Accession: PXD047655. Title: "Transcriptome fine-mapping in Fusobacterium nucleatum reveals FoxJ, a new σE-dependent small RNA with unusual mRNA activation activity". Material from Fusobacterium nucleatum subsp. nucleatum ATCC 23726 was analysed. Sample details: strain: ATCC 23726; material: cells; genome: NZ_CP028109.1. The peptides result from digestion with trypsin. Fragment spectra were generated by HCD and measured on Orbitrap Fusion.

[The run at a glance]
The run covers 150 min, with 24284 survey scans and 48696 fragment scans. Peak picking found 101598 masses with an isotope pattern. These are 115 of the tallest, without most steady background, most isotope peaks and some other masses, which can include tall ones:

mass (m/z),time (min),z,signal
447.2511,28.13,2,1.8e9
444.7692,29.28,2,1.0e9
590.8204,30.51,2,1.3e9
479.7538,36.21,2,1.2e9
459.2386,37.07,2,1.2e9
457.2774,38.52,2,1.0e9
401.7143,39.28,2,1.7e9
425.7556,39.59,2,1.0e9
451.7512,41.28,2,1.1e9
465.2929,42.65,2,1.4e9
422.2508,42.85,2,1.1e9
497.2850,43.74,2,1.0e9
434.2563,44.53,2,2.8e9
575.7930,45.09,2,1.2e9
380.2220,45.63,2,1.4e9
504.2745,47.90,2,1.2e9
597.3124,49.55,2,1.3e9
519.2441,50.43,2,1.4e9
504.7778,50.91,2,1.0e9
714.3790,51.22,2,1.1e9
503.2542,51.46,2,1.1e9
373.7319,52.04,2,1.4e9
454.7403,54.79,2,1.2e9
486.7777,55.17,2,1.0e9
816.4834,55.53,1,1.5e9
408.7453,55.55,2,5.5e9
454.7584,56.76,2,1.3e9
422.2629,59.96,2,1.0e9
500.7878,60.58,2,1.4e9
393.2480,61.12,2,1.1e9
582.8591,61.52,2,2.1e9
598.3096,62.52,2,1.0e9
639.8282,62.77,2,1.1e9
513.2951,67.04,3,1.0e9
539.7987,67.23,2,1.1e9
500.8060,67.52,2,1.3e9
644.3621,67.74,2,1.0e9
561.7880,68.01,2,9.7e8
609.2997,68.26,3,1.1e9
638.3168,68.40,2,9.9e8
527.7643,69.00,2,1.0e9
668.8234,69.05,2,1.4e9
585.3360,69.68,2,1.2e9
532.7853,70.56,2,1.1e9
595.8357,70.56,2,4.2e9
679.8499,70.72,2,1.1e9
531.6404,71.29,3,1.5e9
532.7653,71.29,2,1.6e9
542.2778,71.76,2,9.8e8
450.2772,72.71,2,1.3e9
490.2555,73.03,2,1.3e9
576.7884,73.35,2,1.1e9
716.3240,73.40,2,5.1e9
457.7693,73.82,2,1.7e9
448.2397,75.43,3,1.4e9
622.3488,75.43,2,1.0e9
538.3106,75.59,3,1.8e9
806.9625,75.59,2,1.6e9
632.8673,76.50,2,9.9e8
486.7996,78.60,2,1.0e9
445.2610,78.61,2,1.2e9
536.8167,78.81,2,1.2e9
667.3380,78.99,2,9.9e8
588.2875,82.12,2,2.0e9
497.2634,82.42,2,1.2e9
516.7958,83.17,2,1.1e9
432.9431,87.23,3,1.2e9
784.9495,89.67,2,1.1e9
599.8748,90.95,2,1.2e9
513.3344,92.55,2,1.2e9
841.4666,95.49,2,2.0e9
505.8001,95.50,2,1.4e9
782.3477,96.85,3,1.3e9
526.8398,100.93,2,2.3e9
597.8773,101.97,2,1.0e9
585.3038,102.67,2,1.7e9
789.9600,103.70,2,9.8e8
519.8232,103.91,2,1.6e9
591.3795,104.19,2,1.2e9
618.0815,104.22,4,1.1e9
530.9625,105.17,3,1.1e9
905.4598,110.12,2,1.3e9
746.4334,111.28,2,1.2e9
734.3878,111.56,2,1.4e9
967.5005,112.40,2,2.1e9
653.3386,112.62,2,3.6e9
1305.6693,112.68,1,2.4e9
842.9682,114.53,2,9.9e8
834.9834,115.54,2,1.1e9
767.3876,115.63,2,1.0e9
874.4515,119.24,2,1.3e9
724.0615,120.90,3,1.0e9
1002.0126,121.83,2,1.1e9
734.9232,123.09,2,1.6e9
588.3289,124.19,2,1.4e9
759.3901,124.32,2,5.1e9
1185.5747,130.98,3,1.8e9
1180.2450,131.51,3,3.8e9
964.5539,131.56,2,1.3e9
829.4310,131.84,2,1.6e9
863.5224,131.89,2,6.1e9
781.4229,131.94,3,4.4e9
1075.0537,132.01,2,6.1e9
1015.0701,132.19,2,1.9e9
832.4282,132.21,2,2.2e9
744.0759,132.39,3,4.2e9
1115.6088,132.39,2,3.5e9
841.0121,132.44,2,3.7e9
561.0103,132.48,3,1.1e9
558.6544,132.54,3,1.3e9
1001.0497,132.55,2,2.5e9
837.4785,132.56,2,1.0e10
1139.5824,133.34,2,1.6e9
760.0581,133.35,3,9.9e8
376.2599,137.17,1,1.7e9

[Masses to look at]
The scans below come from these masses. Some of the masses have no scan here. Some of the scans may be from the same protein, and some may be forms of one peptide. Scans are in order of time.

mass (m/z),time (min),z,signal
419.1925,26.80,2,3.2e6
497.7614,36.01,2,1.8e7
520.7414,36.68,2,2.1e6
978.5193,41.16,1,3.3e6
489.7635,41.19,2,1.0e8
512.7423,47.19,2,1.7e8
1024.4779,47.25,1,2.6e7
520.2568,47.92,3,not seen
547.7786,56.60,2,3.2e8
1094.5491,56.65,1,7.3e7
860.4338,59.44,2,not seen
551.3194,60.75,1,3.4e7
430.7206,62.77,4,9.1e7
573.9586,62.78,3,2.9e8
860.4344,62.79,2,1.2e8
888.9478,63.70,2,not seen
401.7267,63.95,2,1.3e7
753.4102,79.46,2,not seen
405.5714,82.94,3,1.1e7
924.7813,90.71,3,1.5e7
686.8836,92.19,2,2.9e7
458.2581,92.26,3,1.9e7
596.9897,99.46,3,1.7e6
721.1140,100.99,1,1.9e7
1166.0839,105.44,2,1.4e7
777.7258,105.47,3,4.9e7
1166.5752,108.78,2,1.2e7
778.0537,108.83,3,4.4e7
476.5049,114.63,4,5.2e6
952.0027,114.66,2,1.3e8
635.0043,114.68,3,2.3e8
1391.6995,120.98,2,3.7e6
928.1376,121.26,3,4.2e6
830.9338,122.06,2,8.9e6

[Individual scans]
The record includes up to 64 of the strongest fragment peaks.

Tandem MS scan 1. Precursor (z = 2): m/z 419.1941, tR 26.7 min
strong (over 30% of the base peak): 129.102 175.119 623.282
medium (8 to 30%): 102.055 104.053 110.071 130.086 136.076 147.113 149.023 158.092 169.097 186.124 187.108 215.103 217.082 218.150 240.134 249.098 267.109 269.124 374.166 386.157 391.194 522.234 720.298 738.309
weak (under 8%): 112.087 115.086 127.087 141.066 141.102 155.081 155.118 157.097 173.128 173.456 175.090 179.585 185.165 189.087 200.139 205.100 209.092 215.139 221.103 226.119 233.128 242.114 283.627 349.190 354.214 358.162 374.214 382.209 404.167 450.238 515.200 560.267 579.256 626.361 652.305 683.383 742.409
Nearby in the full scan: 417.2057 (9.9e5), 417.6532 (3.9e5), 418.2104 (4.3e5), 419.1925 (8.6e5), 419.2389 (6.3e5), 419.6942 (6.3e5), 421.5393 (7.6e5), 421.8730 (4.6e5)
Explained peaks:
175.12,y1
391.19,y3
522.23,y4
623.28,y5
738.31,y6
215.10,b2
158.09,y1-NH3
374.17,y3-NH3
720.30,y6-H2O
187.11,a2
102.06,E immonium
104.05,M immonium
112.09,R-NH3 immonium
First choice: VDTMSER
Estimated confidence: 99%
From: Cytokinin riboside 5'-monophosphate phosphoribohydrolase (HMPREF0397_2071, D5RFT6)

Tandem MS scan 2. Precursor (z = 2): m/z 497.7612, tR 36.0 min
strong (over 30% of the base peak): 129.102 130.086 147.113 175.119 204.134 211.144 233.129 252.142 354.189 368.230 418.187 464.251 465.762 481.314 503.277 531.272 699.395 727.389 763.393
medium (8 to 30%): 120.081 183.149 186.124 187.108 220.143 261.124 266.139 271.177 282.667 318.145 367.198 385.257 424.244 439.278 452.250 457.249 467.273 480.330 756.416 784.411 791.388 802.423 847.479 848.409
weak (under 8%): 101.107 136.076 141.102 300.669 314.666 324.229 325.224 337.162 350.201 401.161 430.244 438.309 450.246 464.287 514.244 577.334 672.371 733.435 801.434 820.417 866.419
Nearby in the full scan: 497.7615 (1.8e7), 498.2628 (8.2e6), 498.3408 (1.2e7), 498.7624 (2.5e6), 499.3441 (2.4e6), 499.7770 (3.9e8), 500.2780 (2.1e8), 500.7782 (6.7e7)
Explained peaks:
147.11,y1
204.13,y2
367.20,y3
464.25,y4
577.33,y5
733.44,y6
847.48,y7
424.24,y7^2
418.19,b3
531.27,b4
266.14,b4^2
314.67,b5^2
791.39,b6
848.41,b7
129.10,y1-H2O
130.09,y1-NH3
186.12,y2-H2O
187.11,y2-NH3
354.19,b3-CH4SO
401.16,b3-NH3
467.27,b4-CH4SO
514.24,b4-NH3
727.39,b6-CH4SO
784.41,b7-CH4SO
503.28,a4
763.39,a6
820.42,a7
465.76,precursor-CH4SO^2
318.15,int. PYG
101.11,K immonium
136.08,Y immonium
First choice: M(ox)NRIPYGK
Estimated confidence: 99%
From: UDP-4-keto-6-deoxy-N-acetylglucosamine 4-aminotransferase (pseC, D5RFF7)

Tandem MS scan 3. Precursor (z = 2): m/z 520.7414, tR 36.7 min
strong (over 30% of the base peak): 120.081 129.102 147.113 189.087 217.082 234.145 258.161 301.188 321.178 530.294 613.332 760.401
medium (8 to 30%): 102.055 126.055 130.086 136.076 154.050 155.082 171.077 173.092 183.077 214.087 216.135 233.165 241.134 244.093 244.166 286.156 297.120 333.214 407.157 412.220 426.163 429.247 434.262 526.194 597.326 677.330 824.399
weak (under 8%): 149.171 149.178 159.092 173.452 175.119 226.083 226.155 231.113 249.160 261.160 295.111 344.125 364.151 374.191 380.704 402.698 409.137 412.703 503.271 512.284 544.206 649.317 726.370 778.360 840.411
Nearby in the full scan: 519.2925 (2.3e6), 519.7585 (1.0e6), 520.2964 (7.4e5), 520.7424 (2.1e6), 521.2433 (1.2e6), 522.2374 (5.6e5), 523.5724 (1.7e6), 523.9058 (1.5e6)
Explained peaks:
147.11,y1
244.17,y2
301.19,y3
429.25,y4
530.29,y5
677.33,y6
824.40,y7
412.70,y7^2
217.08,b2
364.15,b3
129.10,y1-H2O
130.09,y1-NH3
226.16,y2-H2O
412.22,y4-NH3
512.28,y5-H2O
613.33,y6-CH4SO
760.40,y7-CH4SO
380.70,y7-CH4SO^2
189.09,a2
102.06,E immonium
120.08,F immonium
First choice: SEFM(ox)TQGPK
Estimated confidence: 99%
From: UDP-4-keto-6-deoxy-N-acetylglucosamine 4-aminotransferase (pseC, D5RFF7)
Probably co-isolated: EANEYISSK/2 at m/z 520.75, with y2 234.15, y3 321.18, y4 434.26, y5 597.33, y6 726.37, y7 840.41

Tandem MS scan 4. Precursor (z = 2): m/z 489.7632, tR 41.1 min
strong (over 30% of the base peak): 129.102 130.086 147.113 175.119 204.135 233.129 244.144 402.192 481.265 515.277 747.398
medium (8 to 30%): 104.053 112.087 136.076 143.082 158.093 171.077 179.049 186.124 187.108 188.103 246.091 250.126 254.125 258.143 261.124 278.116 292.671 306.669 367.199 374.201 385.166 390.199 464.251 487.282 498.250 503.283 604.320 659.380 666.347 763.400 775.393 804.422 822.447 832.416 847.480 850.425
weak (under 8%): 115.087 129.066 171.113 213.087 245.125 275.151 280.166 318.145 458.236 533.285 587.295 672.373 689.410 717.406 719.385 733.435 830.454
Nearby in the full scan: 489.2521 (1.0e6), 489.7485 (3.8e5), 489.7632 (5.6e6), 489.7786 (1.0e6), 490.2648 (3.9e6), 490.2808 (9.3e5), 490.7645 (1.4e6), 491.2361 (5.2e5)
Relative to scan 2, this peptide measures about 16.00 Da lighter. Shared peaks include that scan's y1, y2, y3, y4, y6 and y7. Moved by the same mass, divided by the ion's charge: that scan's b3 to 402.19, b4 to 515.28, b4^2 to 258.14, b5^2 to 306.67, b6 to 775.39.
Explained peaks:
147.11,y1
204.14,y2
367.20,y3
464.25,y4
733.44,y6
847.48,y7
246.09,b2
402.19,b3
515.28,b4
258.14,b4^2
306.67,b5^2
775.39,b6
832.42,b7
129.10,y1-H2O
130.09,y1-NH3
186.12,y2-H2O
187.11,y2-NH3
830.45,y7-NH3
385.17,b3-NH3
498.25,b4-NH3
374.20,a3
487.28,a4
747.40,a6
804.42,a7
233.13,int. PY-CO
261.12,int. PY
318.15,int. PYG
104.05,M immonium
112.09,R-NH3 immonium
136.08,Y immonium
First choice: MNRIPYGK
Estimated confidence: 99%
From: UDP-4-keto-6-deoxy-N-acetylglucosamine 4-aminotransferase (pseC, D5RFF7)

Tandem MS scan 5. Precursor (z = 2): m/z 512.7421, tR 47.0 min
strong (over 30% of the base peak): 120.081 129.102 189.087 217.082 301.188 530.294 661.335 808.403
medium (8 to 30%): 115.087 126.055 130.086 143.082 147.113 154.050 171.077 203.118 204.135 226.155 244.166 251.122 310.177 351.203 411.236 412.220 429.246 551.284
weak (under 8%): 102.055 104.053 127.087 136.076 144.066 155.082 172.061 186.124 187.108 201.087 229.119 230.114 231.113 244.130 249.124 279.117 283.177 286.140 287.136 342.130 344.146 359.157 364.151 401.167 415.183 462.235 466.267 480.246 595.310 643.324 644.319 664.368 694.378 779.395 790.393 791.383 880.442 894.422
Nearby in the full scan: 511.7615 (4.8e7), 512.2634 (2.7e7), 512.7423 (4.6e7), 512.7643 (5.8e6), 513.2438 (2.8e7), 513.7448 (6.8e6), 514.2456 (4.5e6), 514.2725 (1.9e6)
Against scan 3, this peptide measures about 16.00 Da lighter. The peaks in common include that scan's b2, b3, y1, y2, y3, y4 and y5. Shifted by that mass: that scan's y6 to 661.34, y7 to 808.40.
Explained peaks:
147.11,y1
244.17,y2
301.19,y3
429.25,y4
530.29,y5
661.34,y6
808.40,y7
217.08,b2
364.15,b3
129.10,y1-H2O
130.09,y1-NH3
226.16,y2-H2O
283.18,y3-H2O
411.24,y4-H2O
412.22,y4-NH3
643.32,y6-H2O
790.39,y7-H2O
791.38,y7-NH3
189.09,a2
127.09,int. GP-CO
155.08,int. GP
230.11,int. TQ
251.12,int. FM-CO
279.12,int. FM
287.14,int. TQG
102.06,E immonium
104.05,M immonium
120.08,F immonium
First choice: SEFMTQGPK
Estimated confidence: 99%
From: UDP-4-keto-6-deoxy-N-acetylglucosamine 4-aminotransferase (pseC, D5RFF7)
Probably co-isolated: AAADVEGVYK/2 at m/z 511.76, with b2 143.08, y2 310.18, y4 466.27, y5 595.31, y6 694.38, y8 880.44

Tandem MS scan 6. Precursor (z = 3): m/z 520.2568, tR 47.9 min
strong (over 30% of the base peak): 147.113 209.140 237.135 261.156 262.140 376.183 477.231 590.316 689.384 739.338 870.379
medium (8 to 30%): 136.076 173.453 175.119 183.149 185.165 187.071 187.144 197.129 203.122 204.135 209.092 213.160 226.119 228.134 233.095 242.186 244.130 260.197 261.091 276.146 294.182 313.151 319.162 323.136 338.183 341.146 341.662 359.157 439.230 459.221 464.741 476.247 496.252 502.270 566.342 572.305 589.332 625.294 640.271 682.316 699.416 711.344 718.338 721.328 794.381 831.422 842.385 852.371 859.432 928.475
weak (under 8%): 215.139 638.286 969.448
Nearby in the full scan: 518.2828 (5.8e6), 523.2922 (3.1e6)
Explained peaks:
147.11,y1
261.16,y2
376.18,y3
477.23,y4
590.32,y5
689.38,y6
237.14,b2
338.18,b3
439.23,b4
496.25,b5
625.29,b6
313.15,b6^2
682.32,b7
341.66,b7^2
739.34,b8
870.38,b9
969.45,b10
244.13,y2-NH3
359.16,y3-NH3
459.22,y4-H2O
572.31,y5-H2O
859.43,y8-H2O
721.33,b8-H2O
852.37,b9-H2O
209.14,a2
711.34,a8
842.39,a9
185.17,int. VL-CO
187.07,int. GE
187.14,int. LT-CO
197.13,int. LT-H2O
213.16,int. VL
215.14,int. LT
First choice: HVTTGEGGMVLTN(deam)NK
Estimated confidence: 75%
Close rivals: HVTTGEGGMVLTNN(deam)K [25%]
Positional isomers that this scan does not fully resolve.
From: UDP-4-keto-6-deoxy-N-acetylglucosamine 4-aminotransferase (pseC, D5RFF7)

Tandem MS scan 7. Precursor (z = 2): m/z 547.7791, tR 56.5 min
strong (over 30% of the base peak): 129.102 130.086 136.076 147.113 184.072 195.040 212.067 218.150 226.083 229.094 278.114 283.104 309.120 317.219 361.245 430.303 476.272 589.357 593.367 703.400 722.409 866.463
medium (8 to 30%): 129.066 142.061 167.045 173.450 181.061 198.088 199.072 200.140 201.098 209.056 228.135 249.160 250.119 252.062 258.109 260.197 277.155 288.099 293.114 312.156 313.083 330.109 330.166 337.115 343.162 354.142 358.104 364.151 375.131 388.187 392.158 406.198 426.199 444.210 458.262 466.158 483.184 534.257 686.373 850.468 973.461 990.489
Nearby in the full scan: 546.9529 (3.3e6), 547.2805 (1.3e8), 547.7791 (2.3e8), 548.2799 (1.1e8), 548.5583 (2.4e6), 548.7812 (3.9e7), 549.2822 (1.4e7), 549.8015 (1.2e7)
Explained peaks:
147.11,y1
260.20,y2
361.25,y3
476.27,y4
589.36,y5
703.40,y6
866.46,y7
229.09,b2
392.16,b3
129.10,y1-H2O
130.09,y1-NH3
458.26,y4-H2O
686.37,y6-NH3
212.07,b2-NH3
375.13,b3-NH3
201.10,a2
312.16,int. IDT-H2O
330.17,int. IDT
343.16,int. NID
444.21,int. NIDT
136.08,Y immonium
First choice: NNYNIDTIK
Estimated confidence: 99%
From: UDP-4-keto-6-deoxy-N-acetylglucosamine 4-aminotransferase (pseC, D5RFF7)
Probably co-isolated: ENGAEYLVAK/2 at m/z 547.28, with y2 218.15, y3 317.22, y4 430.30, y5 593.37, y6 722.41, y8 850.47

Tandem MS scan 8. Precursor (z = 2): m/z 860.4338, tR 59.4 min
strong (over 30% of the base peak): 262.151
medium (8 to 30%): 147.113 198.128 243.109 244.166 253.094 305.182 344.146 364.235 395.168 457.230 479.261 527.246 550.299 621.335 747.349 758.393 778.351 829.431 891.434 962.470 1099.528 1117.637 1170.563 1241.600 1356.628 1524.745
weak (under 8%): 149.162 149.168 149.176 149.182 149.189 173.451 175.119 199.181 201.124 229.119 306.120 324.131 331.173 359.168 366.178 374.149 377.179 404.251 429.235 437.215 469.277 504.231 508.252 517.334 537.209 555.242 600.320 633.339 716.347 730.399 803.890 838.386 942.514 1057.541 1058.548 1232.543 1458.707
Explained peaks:
175.12,y1
262.15,y2
377.18,y3
537.21,y4
778.35,y7
891.43,y8
962.47,y9
1099.53,y10
1170.56,y11
1241.60,y12
1356.63,y13
747.35,y14^2
803.89,y15^2
364.24,b3
479.26,b4
550.30,b5
621.34,b6
758.39,b7
829.43,b8
942.51,b9
1458.71,b14
359.17,y3-H2O
437.22,y8-H2O^2
199.18,a2
730.40,a7
253.09,int. HD
324.13,int. HDA
366.18,int. LHD
395.17,int. HDAA
First choice: ILHDAAHAIGAIC(cam)DSR
Estimated confidence: 99%
From: UDP-4-keto-6-deoxy-N-acetylglucosamine 4-aminotransferase (pseC, D5RFF7)

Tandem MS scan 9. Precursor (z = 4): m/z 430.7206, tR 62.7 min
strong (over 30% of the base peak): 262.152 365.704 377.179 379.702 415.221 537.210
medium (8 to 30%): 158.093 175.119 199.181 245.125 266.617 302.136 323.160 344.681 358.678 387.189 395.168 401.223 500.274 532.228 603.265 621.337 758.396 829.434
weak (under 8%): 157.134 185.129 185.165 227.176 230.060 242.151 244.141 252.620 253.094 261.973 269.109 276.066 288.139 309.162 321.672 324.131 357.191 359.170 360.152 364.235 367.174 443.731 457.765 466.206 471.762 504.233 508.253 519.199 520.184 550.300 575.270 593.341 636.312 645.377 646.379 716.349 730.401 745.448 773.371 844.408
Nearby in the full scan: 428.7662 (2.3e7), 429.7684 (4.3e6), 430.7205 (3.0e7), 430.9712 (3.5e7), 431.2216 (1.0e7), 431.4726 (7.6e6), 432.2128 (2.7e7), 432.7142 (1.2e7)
Same neutral mass as scan 8, in a different charge state, but 3 min later. The peaks in common include scan 8's b5, b6, b7, b8, y1, y2, y3 and y4.
Explained peaks:
175.12,y1
262.15,y2
377.18,y3
537.21,y4
269.11,y4^2
227.18,b2
364.24,b3
550.30,b5
621.34,b6
758.40,b7
379.70,b7^2
829.43,b8
415.22,b8^2
471.76,b9^2
500.27,b10^2
158.09,y1-NH3
244.14,y2-H2O
245.13,y2-NH3
359.17,y3-H2O
360.15,y3-NH3
519.20,y4-H2O
520.18,y4-NH3
199.18,a2
593.34,a6
730.40,a7
157.13,int. AI-CO
185.13,int. AI
242.15,int. AIG
253.09,int. HD
276.07,int. C(cam)D
324.13,int. HDA
395.17,int. HDAA
First choice: ILHDAAHAIGAIC(cam)DSR
Estimated confidence: 99%
From: UDP-4-keto-6-deoxy-N-acetylglucosamine 4-aminotransferase (pseC, D5RFF7)

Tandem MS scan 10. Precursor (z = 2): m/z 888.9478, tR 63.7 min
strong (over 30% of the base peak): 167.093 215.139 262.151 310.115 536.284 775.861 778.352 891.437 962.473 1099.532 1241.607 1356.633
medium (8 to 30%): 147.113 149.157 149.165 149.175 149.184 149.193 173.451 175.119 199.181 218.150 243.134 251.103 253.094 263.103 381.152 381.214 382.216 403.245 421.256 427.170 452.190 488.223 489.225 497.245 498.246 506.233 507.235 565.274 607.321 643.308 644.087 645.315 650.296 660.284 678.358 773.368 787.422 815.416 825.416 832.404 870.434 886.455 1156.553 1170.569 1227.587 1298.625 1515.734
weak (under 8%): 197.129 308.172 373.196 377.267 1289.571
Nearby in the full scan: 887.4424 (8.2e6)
Compared with scan 9, this peptide measures about 57.03 Da heavier. Recurring here: that scan's y1 and y2. Shifted by that mass: that scan's b3 to 421.26, b5 to 607.32, b6 to 678.36, b7 to 815.42, b8 to 886.46.
Explained peaks:
175.12,y1
262.15,y2
650.30,y5
778.35,y7
891.44,y8
962.47,y9
1099.53,y10
1170.57,y11
1241.61,y12
1356.63,y13
775.86,y14^2
832.40,y15^2
421.26,b3
536.28,b4
607.32,b5
678.36,b6
815.42,b7
886.46,b8
1515.73,b14
403.25,b3-H2O
199.18,a2
787.42,a7
308.17,int. LH(cam)
310.12,int. H(cam)D
381.15,int. H(cam)DA
452.19,int. H(cam)DAA
First choice: ILH(cam)DAAHAIGAIC(cam)DSR
Estimated confidence: 75%
Close rivals: other [25%]
From: UDP-4-keto-6-deoxy-N-acetylglucosamine 4-aminotransferase (pseC, D5RFF7), if the peptide is right

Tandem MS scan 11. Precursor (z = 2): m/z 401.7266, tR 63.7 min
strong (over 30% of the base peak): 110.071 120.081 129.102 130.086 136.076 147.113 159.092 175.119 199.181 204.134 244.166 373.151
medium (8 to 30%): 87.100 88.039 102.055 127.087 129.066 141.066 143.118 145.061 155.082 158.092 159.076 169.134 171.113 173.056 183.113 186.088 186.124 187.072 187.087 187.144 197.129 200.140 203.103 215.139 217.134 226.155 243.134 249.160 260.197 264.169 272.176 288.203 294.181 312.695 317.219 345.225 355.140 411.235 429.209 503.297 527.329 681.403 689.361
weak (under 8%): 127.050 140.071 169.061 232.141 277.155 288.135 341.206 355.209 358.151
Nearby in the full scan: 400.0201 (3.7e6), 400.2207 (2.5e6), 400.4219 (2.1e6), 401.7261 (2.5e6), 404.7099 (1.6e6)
Explained peaks:
147.11,y1
204.13,y2
317.22,y3
503.30,y4
689.36,y6
171.11,b2
129.10,y1-H2O
130.09,y1-NH3
186.12,y2-H2O
143.12,a2
355.14,int. GEW-H2O
373.15,int. GEW
102.06,E immonium
159.09,W immonium
First choice: LGEWIGK
Estimated confidence: 99%
From: Cytokinin riboside 5'-monophosphate phosphoribohydrolase (HMPREF0397_2071, D5RFT6)

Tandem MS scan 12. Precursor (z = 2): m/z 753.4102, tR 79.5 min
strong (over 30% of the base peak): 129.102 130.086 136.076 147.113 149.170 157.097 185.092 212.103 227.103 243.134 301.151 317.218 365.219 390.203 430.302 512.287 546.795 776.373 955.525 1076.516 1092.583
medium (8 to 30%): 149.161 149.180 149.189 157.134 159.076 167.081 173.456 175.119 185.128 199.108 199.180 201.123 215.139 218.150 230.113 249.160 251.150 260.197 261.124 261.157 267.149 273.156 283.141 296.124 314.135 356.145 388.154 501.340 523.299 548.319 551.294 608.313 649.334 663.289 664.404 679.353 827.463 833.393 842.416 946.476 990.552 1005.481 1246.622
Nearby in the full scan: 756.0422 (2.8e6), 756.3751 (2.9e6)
Explained peaks:
147.11,y1
260.20,y2
317.22,y3
430.30,y4
501.34,y5
664.40,y6
827.46,y7
955.53,y9
1092.58,y10
546.80,y10^2
159.08,b2
230.11,b3
301.15,b4
551.29,b6
608.31,b7
679.35,b8
842.42,b9
1005.48,b10
1076.52,b11
1246.62,b13
129.10,y1-H2O
130.09,y1-NH3
212.10,b3-H2O
283.14,b4-H2O
273.16,a4
523.30,a6
157.13,int. AL-CO
185.13,int. AL
251.15,int. LH
136.08,Y immonium
First choice: GTAALHGAYYALGLK
Estimated confidence: 99%
From: UDP-4-keto-6-deoxy-N-acetylglucosamine 4-aminotransferase (pseC, D5RFF7)

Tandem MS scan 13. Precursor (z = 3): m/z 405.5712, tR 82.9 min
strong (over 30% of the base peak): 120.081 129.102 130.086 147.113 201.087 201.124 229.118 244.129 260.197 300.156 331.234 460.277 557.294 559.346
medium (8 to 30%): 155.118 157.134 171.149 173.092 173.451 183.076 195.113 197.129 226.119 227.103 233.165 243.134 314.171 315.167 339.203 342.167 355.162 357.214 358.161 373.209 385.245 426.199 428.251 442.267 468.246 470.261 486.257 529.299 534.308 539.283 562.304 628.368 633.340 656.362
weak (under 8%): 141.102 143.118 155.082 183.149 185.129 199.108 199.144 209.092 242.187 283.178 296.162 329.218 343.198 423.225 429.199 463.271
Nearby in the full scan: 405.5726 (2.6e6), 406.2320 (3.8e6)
Explained peaks:
147.11,y1
260.20,y2
331.23,y3
460.28,y4
559.35,y5
244.13,b2
357.21,b3
486.26,b4
557.29,b5
656.36,b6
129.10,y1-H2O
130.09,y1-NH3
242.19,y2-H2O
442.27,y4-H2O
226.12,b2-H2O
227.10,b2-NH3
339.20,b3-H2O
468.25,b4-H2O
539.28,b5-H2O
329.22,a3
529.30,a5
628.37,a6
157.13,int. AL-CO
171.15,int. VV-CO
173.09,int. EA-CO
183.08,int. EA-H2O
185.13,int. AL
199.14,int. VV
201.09,int. EA
201.12,int. DI-CO
229.12,int. DI
243.13,int. IE
296.16,int. IEA-H2O
300.16,int. EAV
314.17,int. IEA
358.16,int. DIE
429.20,int. DIEA
First choice: KDIEAVVEALK
Estimated confidence: 99%
From: UDP-4-keto-6-deoxy-N-acetylglucosamine 4-aminotransferase (pseC, D5RFF7)

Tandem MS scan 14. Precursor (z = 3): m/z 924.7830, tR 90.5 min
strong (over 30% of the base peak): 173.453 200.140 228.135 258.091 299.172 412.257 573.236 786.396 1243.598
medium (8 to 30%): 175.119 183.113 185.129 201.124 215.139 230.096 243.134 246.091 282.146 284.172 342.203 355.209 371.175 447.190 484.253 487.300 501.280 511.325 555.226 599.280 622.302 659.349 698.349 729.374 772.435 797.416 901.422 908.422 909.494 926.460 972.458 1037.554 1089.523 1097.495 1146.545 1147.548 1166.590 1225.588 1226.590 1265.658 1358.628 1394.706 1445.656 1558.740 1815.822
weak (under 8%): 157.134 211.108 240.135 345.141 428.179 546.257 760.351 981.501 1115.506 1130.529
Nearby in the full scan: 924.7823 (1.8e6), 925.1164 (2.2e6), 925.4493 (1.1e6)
Explained peaks: none
First choice: unidentified
A peptide near this m/z would explain some peaks: NIALVTDAGTPC(cam)ISDPGYEVVDEAHK/3 at m/z 924.45, with b2 228.14, y2 284.17, b3 299.17, y3 355.21, b4 412.26, y4 484.25, b5 511.33, y5 599.28, y6 698.35, y7 797.42, y8 926.46, y9 1089.52, y10 1146.55, y11 1243.60, y12 1358.63, y13 1445.66, y14 1558.74, y16 1815.82

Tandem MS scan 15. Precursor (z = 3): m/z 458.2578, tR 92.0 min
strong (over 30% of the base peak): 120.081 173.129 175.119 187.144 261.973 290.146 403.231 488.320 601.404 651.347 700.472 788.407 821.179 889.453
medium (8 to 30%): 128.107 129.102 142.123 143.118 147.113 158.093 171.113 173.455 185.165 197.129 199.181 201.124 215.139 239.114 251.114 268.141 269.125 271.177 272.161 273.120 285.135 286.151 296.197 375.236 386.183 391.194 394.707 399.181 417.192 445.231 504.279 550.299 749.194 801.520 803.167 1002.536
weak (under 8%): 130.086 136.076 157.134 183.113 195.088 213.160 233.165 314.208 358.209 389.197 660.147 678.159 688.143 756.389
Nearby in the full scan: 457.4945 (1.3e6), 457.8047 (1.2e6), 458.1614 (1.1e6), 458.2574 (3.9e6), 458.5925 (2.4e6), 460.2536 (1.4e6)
Explained peaks:
175.12,y1
391.19,y3
504.28,y4
651.35,y5
788.41,y6
394.71,y6^2
889.45,y7
445.23,y7^2
1002.54,y8
201.12,b2
158.09,y1-NH3
286.15,y2-H2O
183.11,b2-H2O
173.13,a2
272.16,int. TGI
386.18,int. THF
120.08,F immonium
First choice: VTGIITHFLSER
Estimated confidence: 98%
From: Cytokinin riboside 5'-monophosphate phosphoribohydrolase (HMPREF0397_2071, D5RFT6)

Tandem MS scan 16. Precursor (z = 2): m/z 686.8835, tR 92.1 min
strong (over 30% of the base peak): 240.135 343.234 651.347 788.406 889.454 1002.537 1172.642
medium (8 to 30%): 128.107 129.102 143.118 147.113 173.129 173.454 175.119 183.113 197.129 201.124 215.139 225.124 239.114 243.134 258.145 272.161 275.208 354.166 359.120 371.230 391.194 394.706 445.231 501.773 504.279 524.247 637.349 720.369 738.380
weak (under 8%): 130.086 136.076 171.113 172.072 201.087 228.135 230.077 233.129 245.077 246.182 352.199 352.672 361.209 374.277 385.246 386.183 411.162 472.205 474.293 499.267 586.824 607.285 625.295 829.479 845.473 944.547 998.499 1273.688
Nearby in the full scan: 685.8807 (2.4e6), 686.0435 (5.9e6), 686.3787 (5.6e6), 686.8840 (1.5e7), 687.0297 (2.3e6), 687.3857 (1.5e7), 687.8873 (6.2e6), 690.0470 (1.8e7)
The same neutral mass as scan 15, at another charge and at about the same time. Recurring here: that scan's y3, y4, y5, y6, y6^2, y7, y7^2 and y8.
Explained peaks:
175.12,y1
391.19,y3
504.28,y4
651.35,y5
788.41,y6
394.71,y6^2
889.45,y7
445.23,y7^2
1002.54,y8
501.77,y8^2
1172.64,y10
586.82,y10^2
1273.69,y11
637.35,y11^2
201.12,b2
258.15,b3
371.23,b4
183.11,b2-H2O
240.14,b3-H2O
173.13,a2
343.23,a4
143.12,int. GI-CO
171.11,int. GI
197.13,int. IT-H2O
215.14,int. IT
239.11,int. TH
272.16,int. TGI
352.20,int. ITH
385.25,int. TGII
386.18,int. THF
499.27,int. ITHF
First choice: VTGIITHFLSER
Estimated confidence: 99%
From: Cytokinin riboside 5'-monophosphate phosphoribohydrolase (HMPREF0397_2071, D5RFT6)
Probably co-isolated: GTDHITLPYIVNDELVKK/3 at m/z 685.71, with y1 147.11, y2 275.21, y3 374.28, b4 411.16, b5 524.25, b6 625.30, b7 738.38, y7 845.47, y8 944.55, b9 998.50

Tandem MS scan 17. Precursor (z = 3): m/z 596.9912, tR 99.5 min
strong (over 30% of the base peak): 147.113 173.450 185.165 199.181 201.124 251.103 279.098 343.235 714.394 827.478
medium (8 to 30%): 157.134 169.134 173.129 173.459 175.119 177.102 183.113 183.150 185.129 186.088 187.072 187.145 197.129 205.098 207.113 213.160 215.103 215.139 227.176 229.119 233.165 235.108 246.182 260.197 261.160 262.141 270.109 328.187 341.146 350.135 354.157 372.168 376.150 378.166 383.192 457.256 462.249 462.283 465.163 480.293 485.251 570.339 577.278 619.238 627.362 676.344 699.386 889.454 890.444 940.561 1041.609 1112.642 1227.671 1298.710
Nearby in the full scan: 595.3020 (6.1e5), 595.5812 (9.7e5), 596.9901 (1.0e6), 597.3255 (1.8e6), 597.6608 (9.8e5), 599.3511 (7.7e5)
Explained peaks:
147.11,y1
246.18,y2
343.24,y3
480.29,y4
627.36,y5
714.39,y6
827.48,y7
940.56,y8
1041.61,y9
1112.64,y10
1227.67,y11
1298.71,y12
213.16,b2
328.19,b3
462.28,y4-H2O
185.17,a2
350.14,int. DYA
354.16,int. SFH-H2O
372.17,int. SFH
378.17,int. VDY
465.16,int. DYAD
485.25,int. LSFH
First choice: IVDYADATILSFHPVK
Estimated confidence: 99%
From: UDP-4-keto-6-deoxy-N-acetylglucosamine 4-aminotransferase (pseC, D5RFF7)

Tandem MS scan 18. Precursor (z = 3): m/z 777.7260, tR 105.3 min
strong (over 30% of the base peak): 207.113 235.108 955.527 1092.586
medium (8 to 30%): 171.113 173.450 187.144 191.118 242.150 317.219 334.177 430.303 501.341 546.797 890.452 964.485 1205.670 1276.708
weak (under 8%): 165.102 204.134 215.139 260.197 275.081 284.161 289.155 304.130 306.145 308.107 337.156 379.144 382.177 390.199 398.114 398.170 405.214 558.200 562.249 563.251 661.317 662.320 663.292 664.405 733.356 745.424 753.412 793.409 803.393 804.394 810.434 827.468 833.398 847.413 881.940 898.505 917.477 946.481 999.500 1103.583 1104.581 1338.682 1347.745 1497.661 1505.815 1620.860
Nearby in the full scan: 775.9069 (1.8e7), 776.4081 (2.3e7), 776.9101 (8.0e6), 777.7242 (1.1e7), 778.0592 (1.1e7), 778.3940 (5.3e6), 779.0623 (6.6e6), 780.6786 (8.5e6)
Relative to scan 12, this peptide measures about 825.35 Da heavier. Shared peaks include scan 12's y3, y4, y5, y6, y7, y9, y10 and y10^2.
Explained peaks:
260.20,y2
317.22,y3
430.30,y4
501.34,y5
664.41,y6
827.47,y7
898.51,y8
955.53,y9
1092.59,y10
546.80,y10^2
1205.67,y11
1276.71,y12
1347.75,y13
1505.82,y15
753.41,y15^2
810.43,y16^2
890.45,y17^2
999.50,y19^2
235.11,b2
334.18,b3
405.21,b4
881.94,y17-NH3^2
207.11,a2
171.11,int. AV
242.15,int. AVA
275.08,int. C(cam)N
308.11,int. FC(cam)
379.14,int. AFC(cam)
398.17,int. AYY
First choice: YAVAFC(cam)NGTAALHGAYYALGLK
Estimated confidence: 99%
From: UDP-4-keto-6-deoxy-N-acetylglucosamine 4-aminotransferase (pseC, D5RFF7)

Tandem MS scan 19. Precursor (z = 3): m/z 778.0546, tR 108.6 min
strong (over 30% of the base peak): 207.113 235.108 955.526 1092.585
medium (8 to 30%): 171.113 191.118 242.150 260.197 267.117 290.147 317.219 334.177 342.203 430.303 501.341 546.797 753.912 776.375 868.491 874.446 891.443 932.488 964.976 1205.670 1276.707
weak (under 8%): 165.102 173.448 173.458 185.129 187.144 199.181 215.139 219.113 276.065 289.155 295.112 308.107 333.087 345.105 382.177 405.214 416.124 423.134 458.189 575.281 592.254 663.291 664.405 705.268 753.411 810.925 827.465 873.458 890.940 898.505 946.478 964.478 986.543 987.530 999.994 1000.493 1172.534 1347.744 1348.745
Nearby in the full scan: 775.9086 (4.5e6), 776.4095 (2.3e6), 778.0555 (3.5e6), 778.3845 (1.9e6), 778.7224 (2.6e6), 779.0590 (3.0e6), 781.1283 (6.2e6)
Relative to scan 18, this peptide measures about 0.99 Da heavier. The peaks in common include scan 18's y8, y9, y10, y10^2, y11, y12, y13 and y15^2. Shifted by that mass, divided by the ion's charge: that scan's y16^2 to 810.93, y17^2 to 890.94, y19^2 to 999.99.
Explained peaks:
260.20,y2
317.22,y3
430.30,y4
501.34,y5
664.41,y6
827.47,y7
898.51,y8
955.53,y9
1092.59,y10
546.80,y10^2
1205.67,y11
1276.71,y12
1347.74,y13
753.41,y15^2
810.93,y16^2
890.94,y17^2
964.48,y18^2
999.99,y19^2
235.11,b2
334.18,b3
405.21,b4
207.11,a2
171.11,int. AV
185.13,int. AL
191.12,int. AF-CO
219.11,int. AF
242.15,int. AVA
276.07,int. C(cam)N(deam)
308.11,int. FC(cam)
333.09,int. C(cam)N(deam)G
423.13,int. FC(cam)N(deam)
753.91,y15^2 iso1
891.44,y17^2 iso1
964.98,y18^2 iso1
1000.49,y19^2 iso1
1348.75,y13 iso1
First choice: YAVAFC(cam)N(deam)GTAALHGAYYALGLK
Estimated confidence: 98%
From: UDP-4-keto-6-deoxy-N-acetylglucosamine 4-aminotransferase (pseC, D5RFF7)

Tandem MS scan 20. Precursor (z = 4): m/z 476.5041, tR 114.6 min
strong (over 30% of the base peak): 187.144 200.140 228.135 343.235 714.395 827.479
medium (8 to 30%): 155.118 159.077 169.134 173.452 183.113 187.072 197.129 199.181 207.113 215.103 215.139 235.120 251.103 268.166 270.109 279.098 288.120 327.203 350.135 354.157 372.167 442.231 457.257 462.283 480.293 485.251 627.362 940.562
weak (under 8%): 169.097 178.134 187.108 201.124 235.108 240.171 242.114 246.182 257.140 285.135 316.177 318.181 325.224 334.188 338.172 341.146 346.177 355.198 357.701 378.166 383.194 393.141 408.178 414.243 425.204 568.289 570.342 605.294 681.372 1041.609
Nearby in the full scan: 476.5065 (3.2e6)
Relative to scan 17, this peptide measures about 114.04 Da heavier. The peaks in common include that scan's y2, y3, y4, y5, y6, y7, y8 and y9. Moved by the same mass: that scan's b2 to 327.20 (b3 here), b3 to 442.23 (b4 here).
Explained peaks:
246.18,y2
343.24,y3
480.29,y4
627.36,y5
714.40,y6
357.70,y6^2
827.48,y7
414.24,y7^2
940.56,y8
1041.61,y9
228.14,b2
327.20,b3
442.23,b4
605.29,b5
325.22,y3-H2O
462.28,y4-H2O
425.20,b4-NH3
200.14,a2
159.08,int. AD-CO
169.13,int. PV-CO
183.11,int. LS-H2O
187.07,int. AD
187.11,int. VD-CO
187.14,int. TI-CO
197.13,int. PV
201.12,int. LS
207.11,int. YA-CO
215.10,int. VD
215.14,int. TI
235.11,int. YA
235.12,int. HP
251.10,int. DY-CO
257.14,int. FH-CO
270.11,int. DAT-H2O
279.10,int. DY
285.14,int. FH
288.12,int. DAT
334.19,int. HPV
350.14,int. DYA
354.16,int. SFH-H2O
372.17,int. SFH
378.17,int. VDY
485.25,int. LSFH
First choice: NIVDYADATILSFHPVK
Estimated confidence: 99%
From: UDP-4-keto-6-deoxy-N-acetylglucosamine 4-aminotransferase (pseC, D5RFF7)

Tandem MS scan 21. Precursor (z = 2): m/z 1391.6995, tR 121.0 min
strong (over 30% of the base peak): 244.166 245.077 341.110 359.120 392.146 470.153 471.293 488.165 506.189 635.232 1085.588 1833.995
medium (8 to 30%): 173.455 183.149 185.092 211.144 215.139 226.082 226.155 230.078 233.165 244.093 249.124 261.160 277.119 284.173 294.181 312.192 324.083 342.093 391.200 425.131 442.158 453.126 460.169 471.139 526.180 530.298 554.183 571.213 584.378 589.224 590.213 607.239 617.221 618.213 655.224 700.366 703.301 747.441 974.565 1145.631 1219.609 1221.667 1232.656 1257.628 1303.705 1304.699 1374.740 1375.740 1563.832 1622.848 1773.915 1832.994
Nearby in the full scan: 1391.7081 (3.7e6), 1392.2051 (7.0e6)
Explained peaks:
244.17,y2
471.29,y5
584.38,y6
747.44,y7
974.57,y10
1145.63,y12
1232.66,y13
1303.71,y14
1374.74,y15
1622.85,y17
1832.99,y19
244.09,b2
359.12,b3
488.17,b4
635.23,b5
226.16,y2-H2O
226.08,b2-H2O
341.11,b3-H2O
342.09,b3-NH3
470.15,b4-H2O
471.14,b4-NH3
617.22,b5-H2O
460.17,a4
607.24,a5
183.15,int. PI-CO
211.14,int. PI
215.14,int. IT
230.08,int. ND
233.17,int. FI-CO
245.08,int. DE
249.12,int. TF
261.16,int. FI
277.12,int. EF
294.18,int. TPI-H2O
312.19,int. TPI
391.20,int. TFAA
392.15,int. DEF
506.19,int. NDEF
530.30,int. PITFA
1304.70,y14 iso1
1375.74,y15 iso1
1834.00,y19 iso1
First choice: ENDEFITTPITFAASGNGGLYLGGIPK
Estimated confidence: 99%
From: UDP-4-keto-6-deoxy-N-acetylglucosamine 4-aminotransferase (pseC, D5RFF7)

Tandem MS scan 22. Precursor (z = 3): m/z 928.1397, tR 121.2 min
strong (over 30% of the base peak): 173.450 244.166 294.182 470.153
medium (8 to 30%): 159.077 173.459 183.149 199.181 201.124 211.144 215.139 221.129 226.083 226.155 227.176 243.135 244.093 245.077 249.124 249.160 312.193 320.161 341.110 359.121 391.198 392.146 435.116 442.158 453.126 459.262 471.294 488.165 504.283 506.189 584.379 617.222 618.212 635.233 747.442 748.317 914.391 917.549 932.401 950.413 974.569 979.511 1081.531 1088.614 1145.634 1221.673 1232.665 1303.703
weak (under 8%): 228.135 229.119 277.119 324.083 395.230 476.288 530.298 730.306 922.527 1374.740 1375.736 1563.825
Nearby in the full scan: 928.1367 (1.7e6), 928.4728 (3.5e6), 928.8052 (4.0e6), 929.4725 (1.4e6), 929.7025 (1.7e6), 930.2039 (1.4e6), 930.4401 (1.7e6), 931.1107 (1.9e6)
Same neutral mass as scan 21, in a different charge state and at about the same time. Shared peaks include scan 21's y5, y6, y7, y10, y12, y13, y14 and y15.
Explained peaks:
244.17,y2
471.29,y5
584.38,y6
747.44,y7
917.55,y9
974.57,y10
1088.61,y11
1145.63,y12
1232.67,y13
1303.70,y14
1374.74,y15
244.09,b2
359.12,b3
488.17,b4
635.23,b5
748.32,b6
950.41,b8
226.16,y2-H2O
226.08,b2-H2O
341.11,b3-H2O
470.15,b4-H2O
617.22,b5-H2O
730.31,b6-H2O
932.40,b8-H2O
159.08,int. AS
183.15,int. PI-CO
211.14,int. PI
215.14,int. IT
221.13,int. TF-CO
228.14,int. GGL
245.08,int. DE
249.12,int. TF
277.12,int. EF
294.18,int. TPI-H2O
312.19,int. TPI
320.16,int. TFA
391.20,int. TFAA
392.15,int. DEF
459.26,int. PITF
506.19,int. NDEF
530.30,int. PITFA
1375.74,y15 iso1
First choice: ENDEFITTPITFAASGNGGLYLGGIPK
Estimated confidence: 99%
From: UDP-4-keto-6-deoxy-N-acetylglucosamine 4-aminotransferase (pseC, D5RFF7)

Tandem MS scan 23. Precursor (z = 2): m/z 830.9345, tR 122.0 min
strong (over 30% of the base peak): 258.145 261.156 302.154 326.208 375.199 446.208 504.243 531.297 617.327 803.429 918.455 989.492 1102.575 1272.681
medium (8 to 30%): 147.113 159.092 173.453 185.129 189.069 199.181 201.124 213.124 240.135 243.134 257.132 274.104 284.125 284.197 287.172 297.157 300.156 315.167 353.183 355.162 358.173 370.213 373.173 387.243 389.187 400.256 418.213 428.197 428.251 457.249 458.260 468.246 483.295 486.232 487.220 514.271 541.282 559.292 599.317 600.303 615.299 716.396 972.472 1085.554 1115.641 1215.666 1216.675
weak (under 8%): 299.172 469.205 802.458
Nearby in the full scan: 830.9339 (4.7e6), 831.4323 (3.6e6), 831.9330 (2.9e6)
Explained peaks:
147.11,y1
261.16,y3
375.20,y4
504.24,y5
617.33,y6
716.40,y7
803.43,y8
918.46,y9
989.49,y10
1102.58,y11
1215.67,y12
1272.68,y13
258.15,b3
389.19,b4
446.21,b5
559.29,b6
358.17,y4-NH3
486.23,y5-H2O
487.22,y5-NH3
599.32,y6-H2O
600.30,y6-NH3
972.47,y10-NH3
1085.55,y11-NH3
240.14,b3-H2O
428.20,b5-H2O
541.28,b6-H2O
418.21,a5
531.30,a6
185.13,int. IA
189.07,int. MG
243.13,int. LE
274.10,int. ADS
284.20,int. GLI
300.16,int. IAD
302.15,int. GLM
373.17,int. ADSV
1216.68,y12 iso1
First choice: SGLMGLIADSVLENGGK
Estimated confidence: 99%
From: Cytokinin riboside 5'-monophosphate phosphoribohydrolase (HMPREF0397_2071, D5RFT6)

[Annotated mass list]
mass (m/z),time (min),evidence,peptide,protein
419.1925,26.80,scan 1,VDTMSER,Cytokinin riboside 5'-monophosphate phosphoribohydrolase (D5RFT6)
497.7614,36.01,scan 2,M(ox)NRIPYGK,pseC
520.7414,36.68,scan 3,SEFM(ox)TQGPK,pseC
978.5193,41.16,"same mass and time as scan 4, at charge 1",MNRIPYGK,pseC
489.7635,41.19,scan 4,MNRIPYGK,pseC
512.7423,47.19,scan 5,SEFMTQGPK,pseC
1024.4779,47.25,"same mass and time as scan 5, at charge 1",SEFMTQGPK,pseC
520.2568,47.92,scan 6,HVTTGEGGMVLTN(deam)NK (site uncertain),pseC
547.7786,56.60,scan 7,NNYNIDTIK,pseC
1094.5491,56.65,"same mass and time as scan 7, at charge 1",NNYNIDTIK,pseC
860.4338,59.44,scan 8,ILHDAAHAIGAIC(cam)DSR,pseC
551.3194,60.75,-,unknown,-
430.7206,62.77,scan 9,ILHDAAHAIGAIC(cam)DSR,pseC
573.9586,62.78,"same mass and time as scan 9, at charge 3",ILHDAAHAIGAIC(cam)DSR,pseC
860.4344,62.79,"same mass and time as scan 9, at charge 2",ILHDAAHAIGAIC(cam)DSR,pseC
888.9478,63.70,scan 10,ILH(cam)DAAHAIGAIC(cam)DSR (uncertain),"pseC, if the peptide is right"
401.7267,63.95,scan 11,LGEWIGK,Cytokinin riboside 5'-monophosphate phosphoribohydrolase (D5RFT6)
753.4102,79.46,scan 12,GTAALHGAYYALGLK,pseC
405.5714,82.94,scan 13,KDIEAVVEALK,pseC
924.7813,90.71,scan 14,unknown,-
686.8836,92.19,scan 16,VTGIITHFLSER,Cytokinin riboside 5'-monophosphate phosphoribohydrolase (D5RFT6)
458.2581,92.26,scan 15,VTGIITHFLSER,Cytokinin riboside 5'-monophosphate phosphoribohydrolase (D5RFT6)
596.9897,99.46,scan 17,IVDYADATILSFHPVK,pseC
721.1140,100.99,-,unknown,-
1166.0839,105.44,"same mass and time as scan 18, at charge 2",YAVAFC(cam)NGTAALHGAYYALGLK,pseC
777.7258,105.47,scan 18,YAVAFC(cam)NGTAALHGAYYALGLK,pseC
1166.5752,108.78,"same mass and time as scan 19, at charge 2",YAVAFC(cam)N(deam)GTAALHGAYYALGLK,pseC
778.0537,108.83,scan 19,YAVAFC(cam)N(deam)GTAALHGAYYALGLK,pseC
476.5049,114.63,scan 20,NIVDYADATILSFHPVK,pseC
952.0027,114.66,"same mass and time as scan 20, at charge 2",NIVDYADATILSFHPVK,pseC
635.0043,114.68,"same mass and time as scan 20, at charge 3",NIVDYADATILSFHPVK,pseC
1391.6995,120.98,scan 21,ENDEFITTPITFAASGNGGLYLGGIPK,pseC
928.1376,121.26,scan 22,ENDEFITTPITFAASGNGGLYLGGIPK,pseC
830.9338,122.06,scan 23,SGLMGLIADSVLENGGK,Cytokinin riboside 5'-monophosphate phosphoribohydrolase (D5RFT6)

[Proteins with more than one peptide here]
- Scans 1, 11, 15, 16 and 23: 4 peptides of Cytokinin riboside 5'-monophosphate phosphoribohydrolase (HMPREF0397_2071, D5RFT6). These scans cover residues 27-33, 45-73 and 86-92 of its 192 residues.
- Scans 2, 3, 4, 5, 6, 7, 8, 9, 12, 13, 17, 18, 19, 20, 21 and 22: 11 peptides of UDP-4-keto-6-deoxy-N-acetylglucosamine 4-aminotransferase (pseC, D5RFF7). These scans cover residues 1-8, 14-33, 49-97, 104-112 and 152-199 of its 400 residues. Scan 10 may belong here too.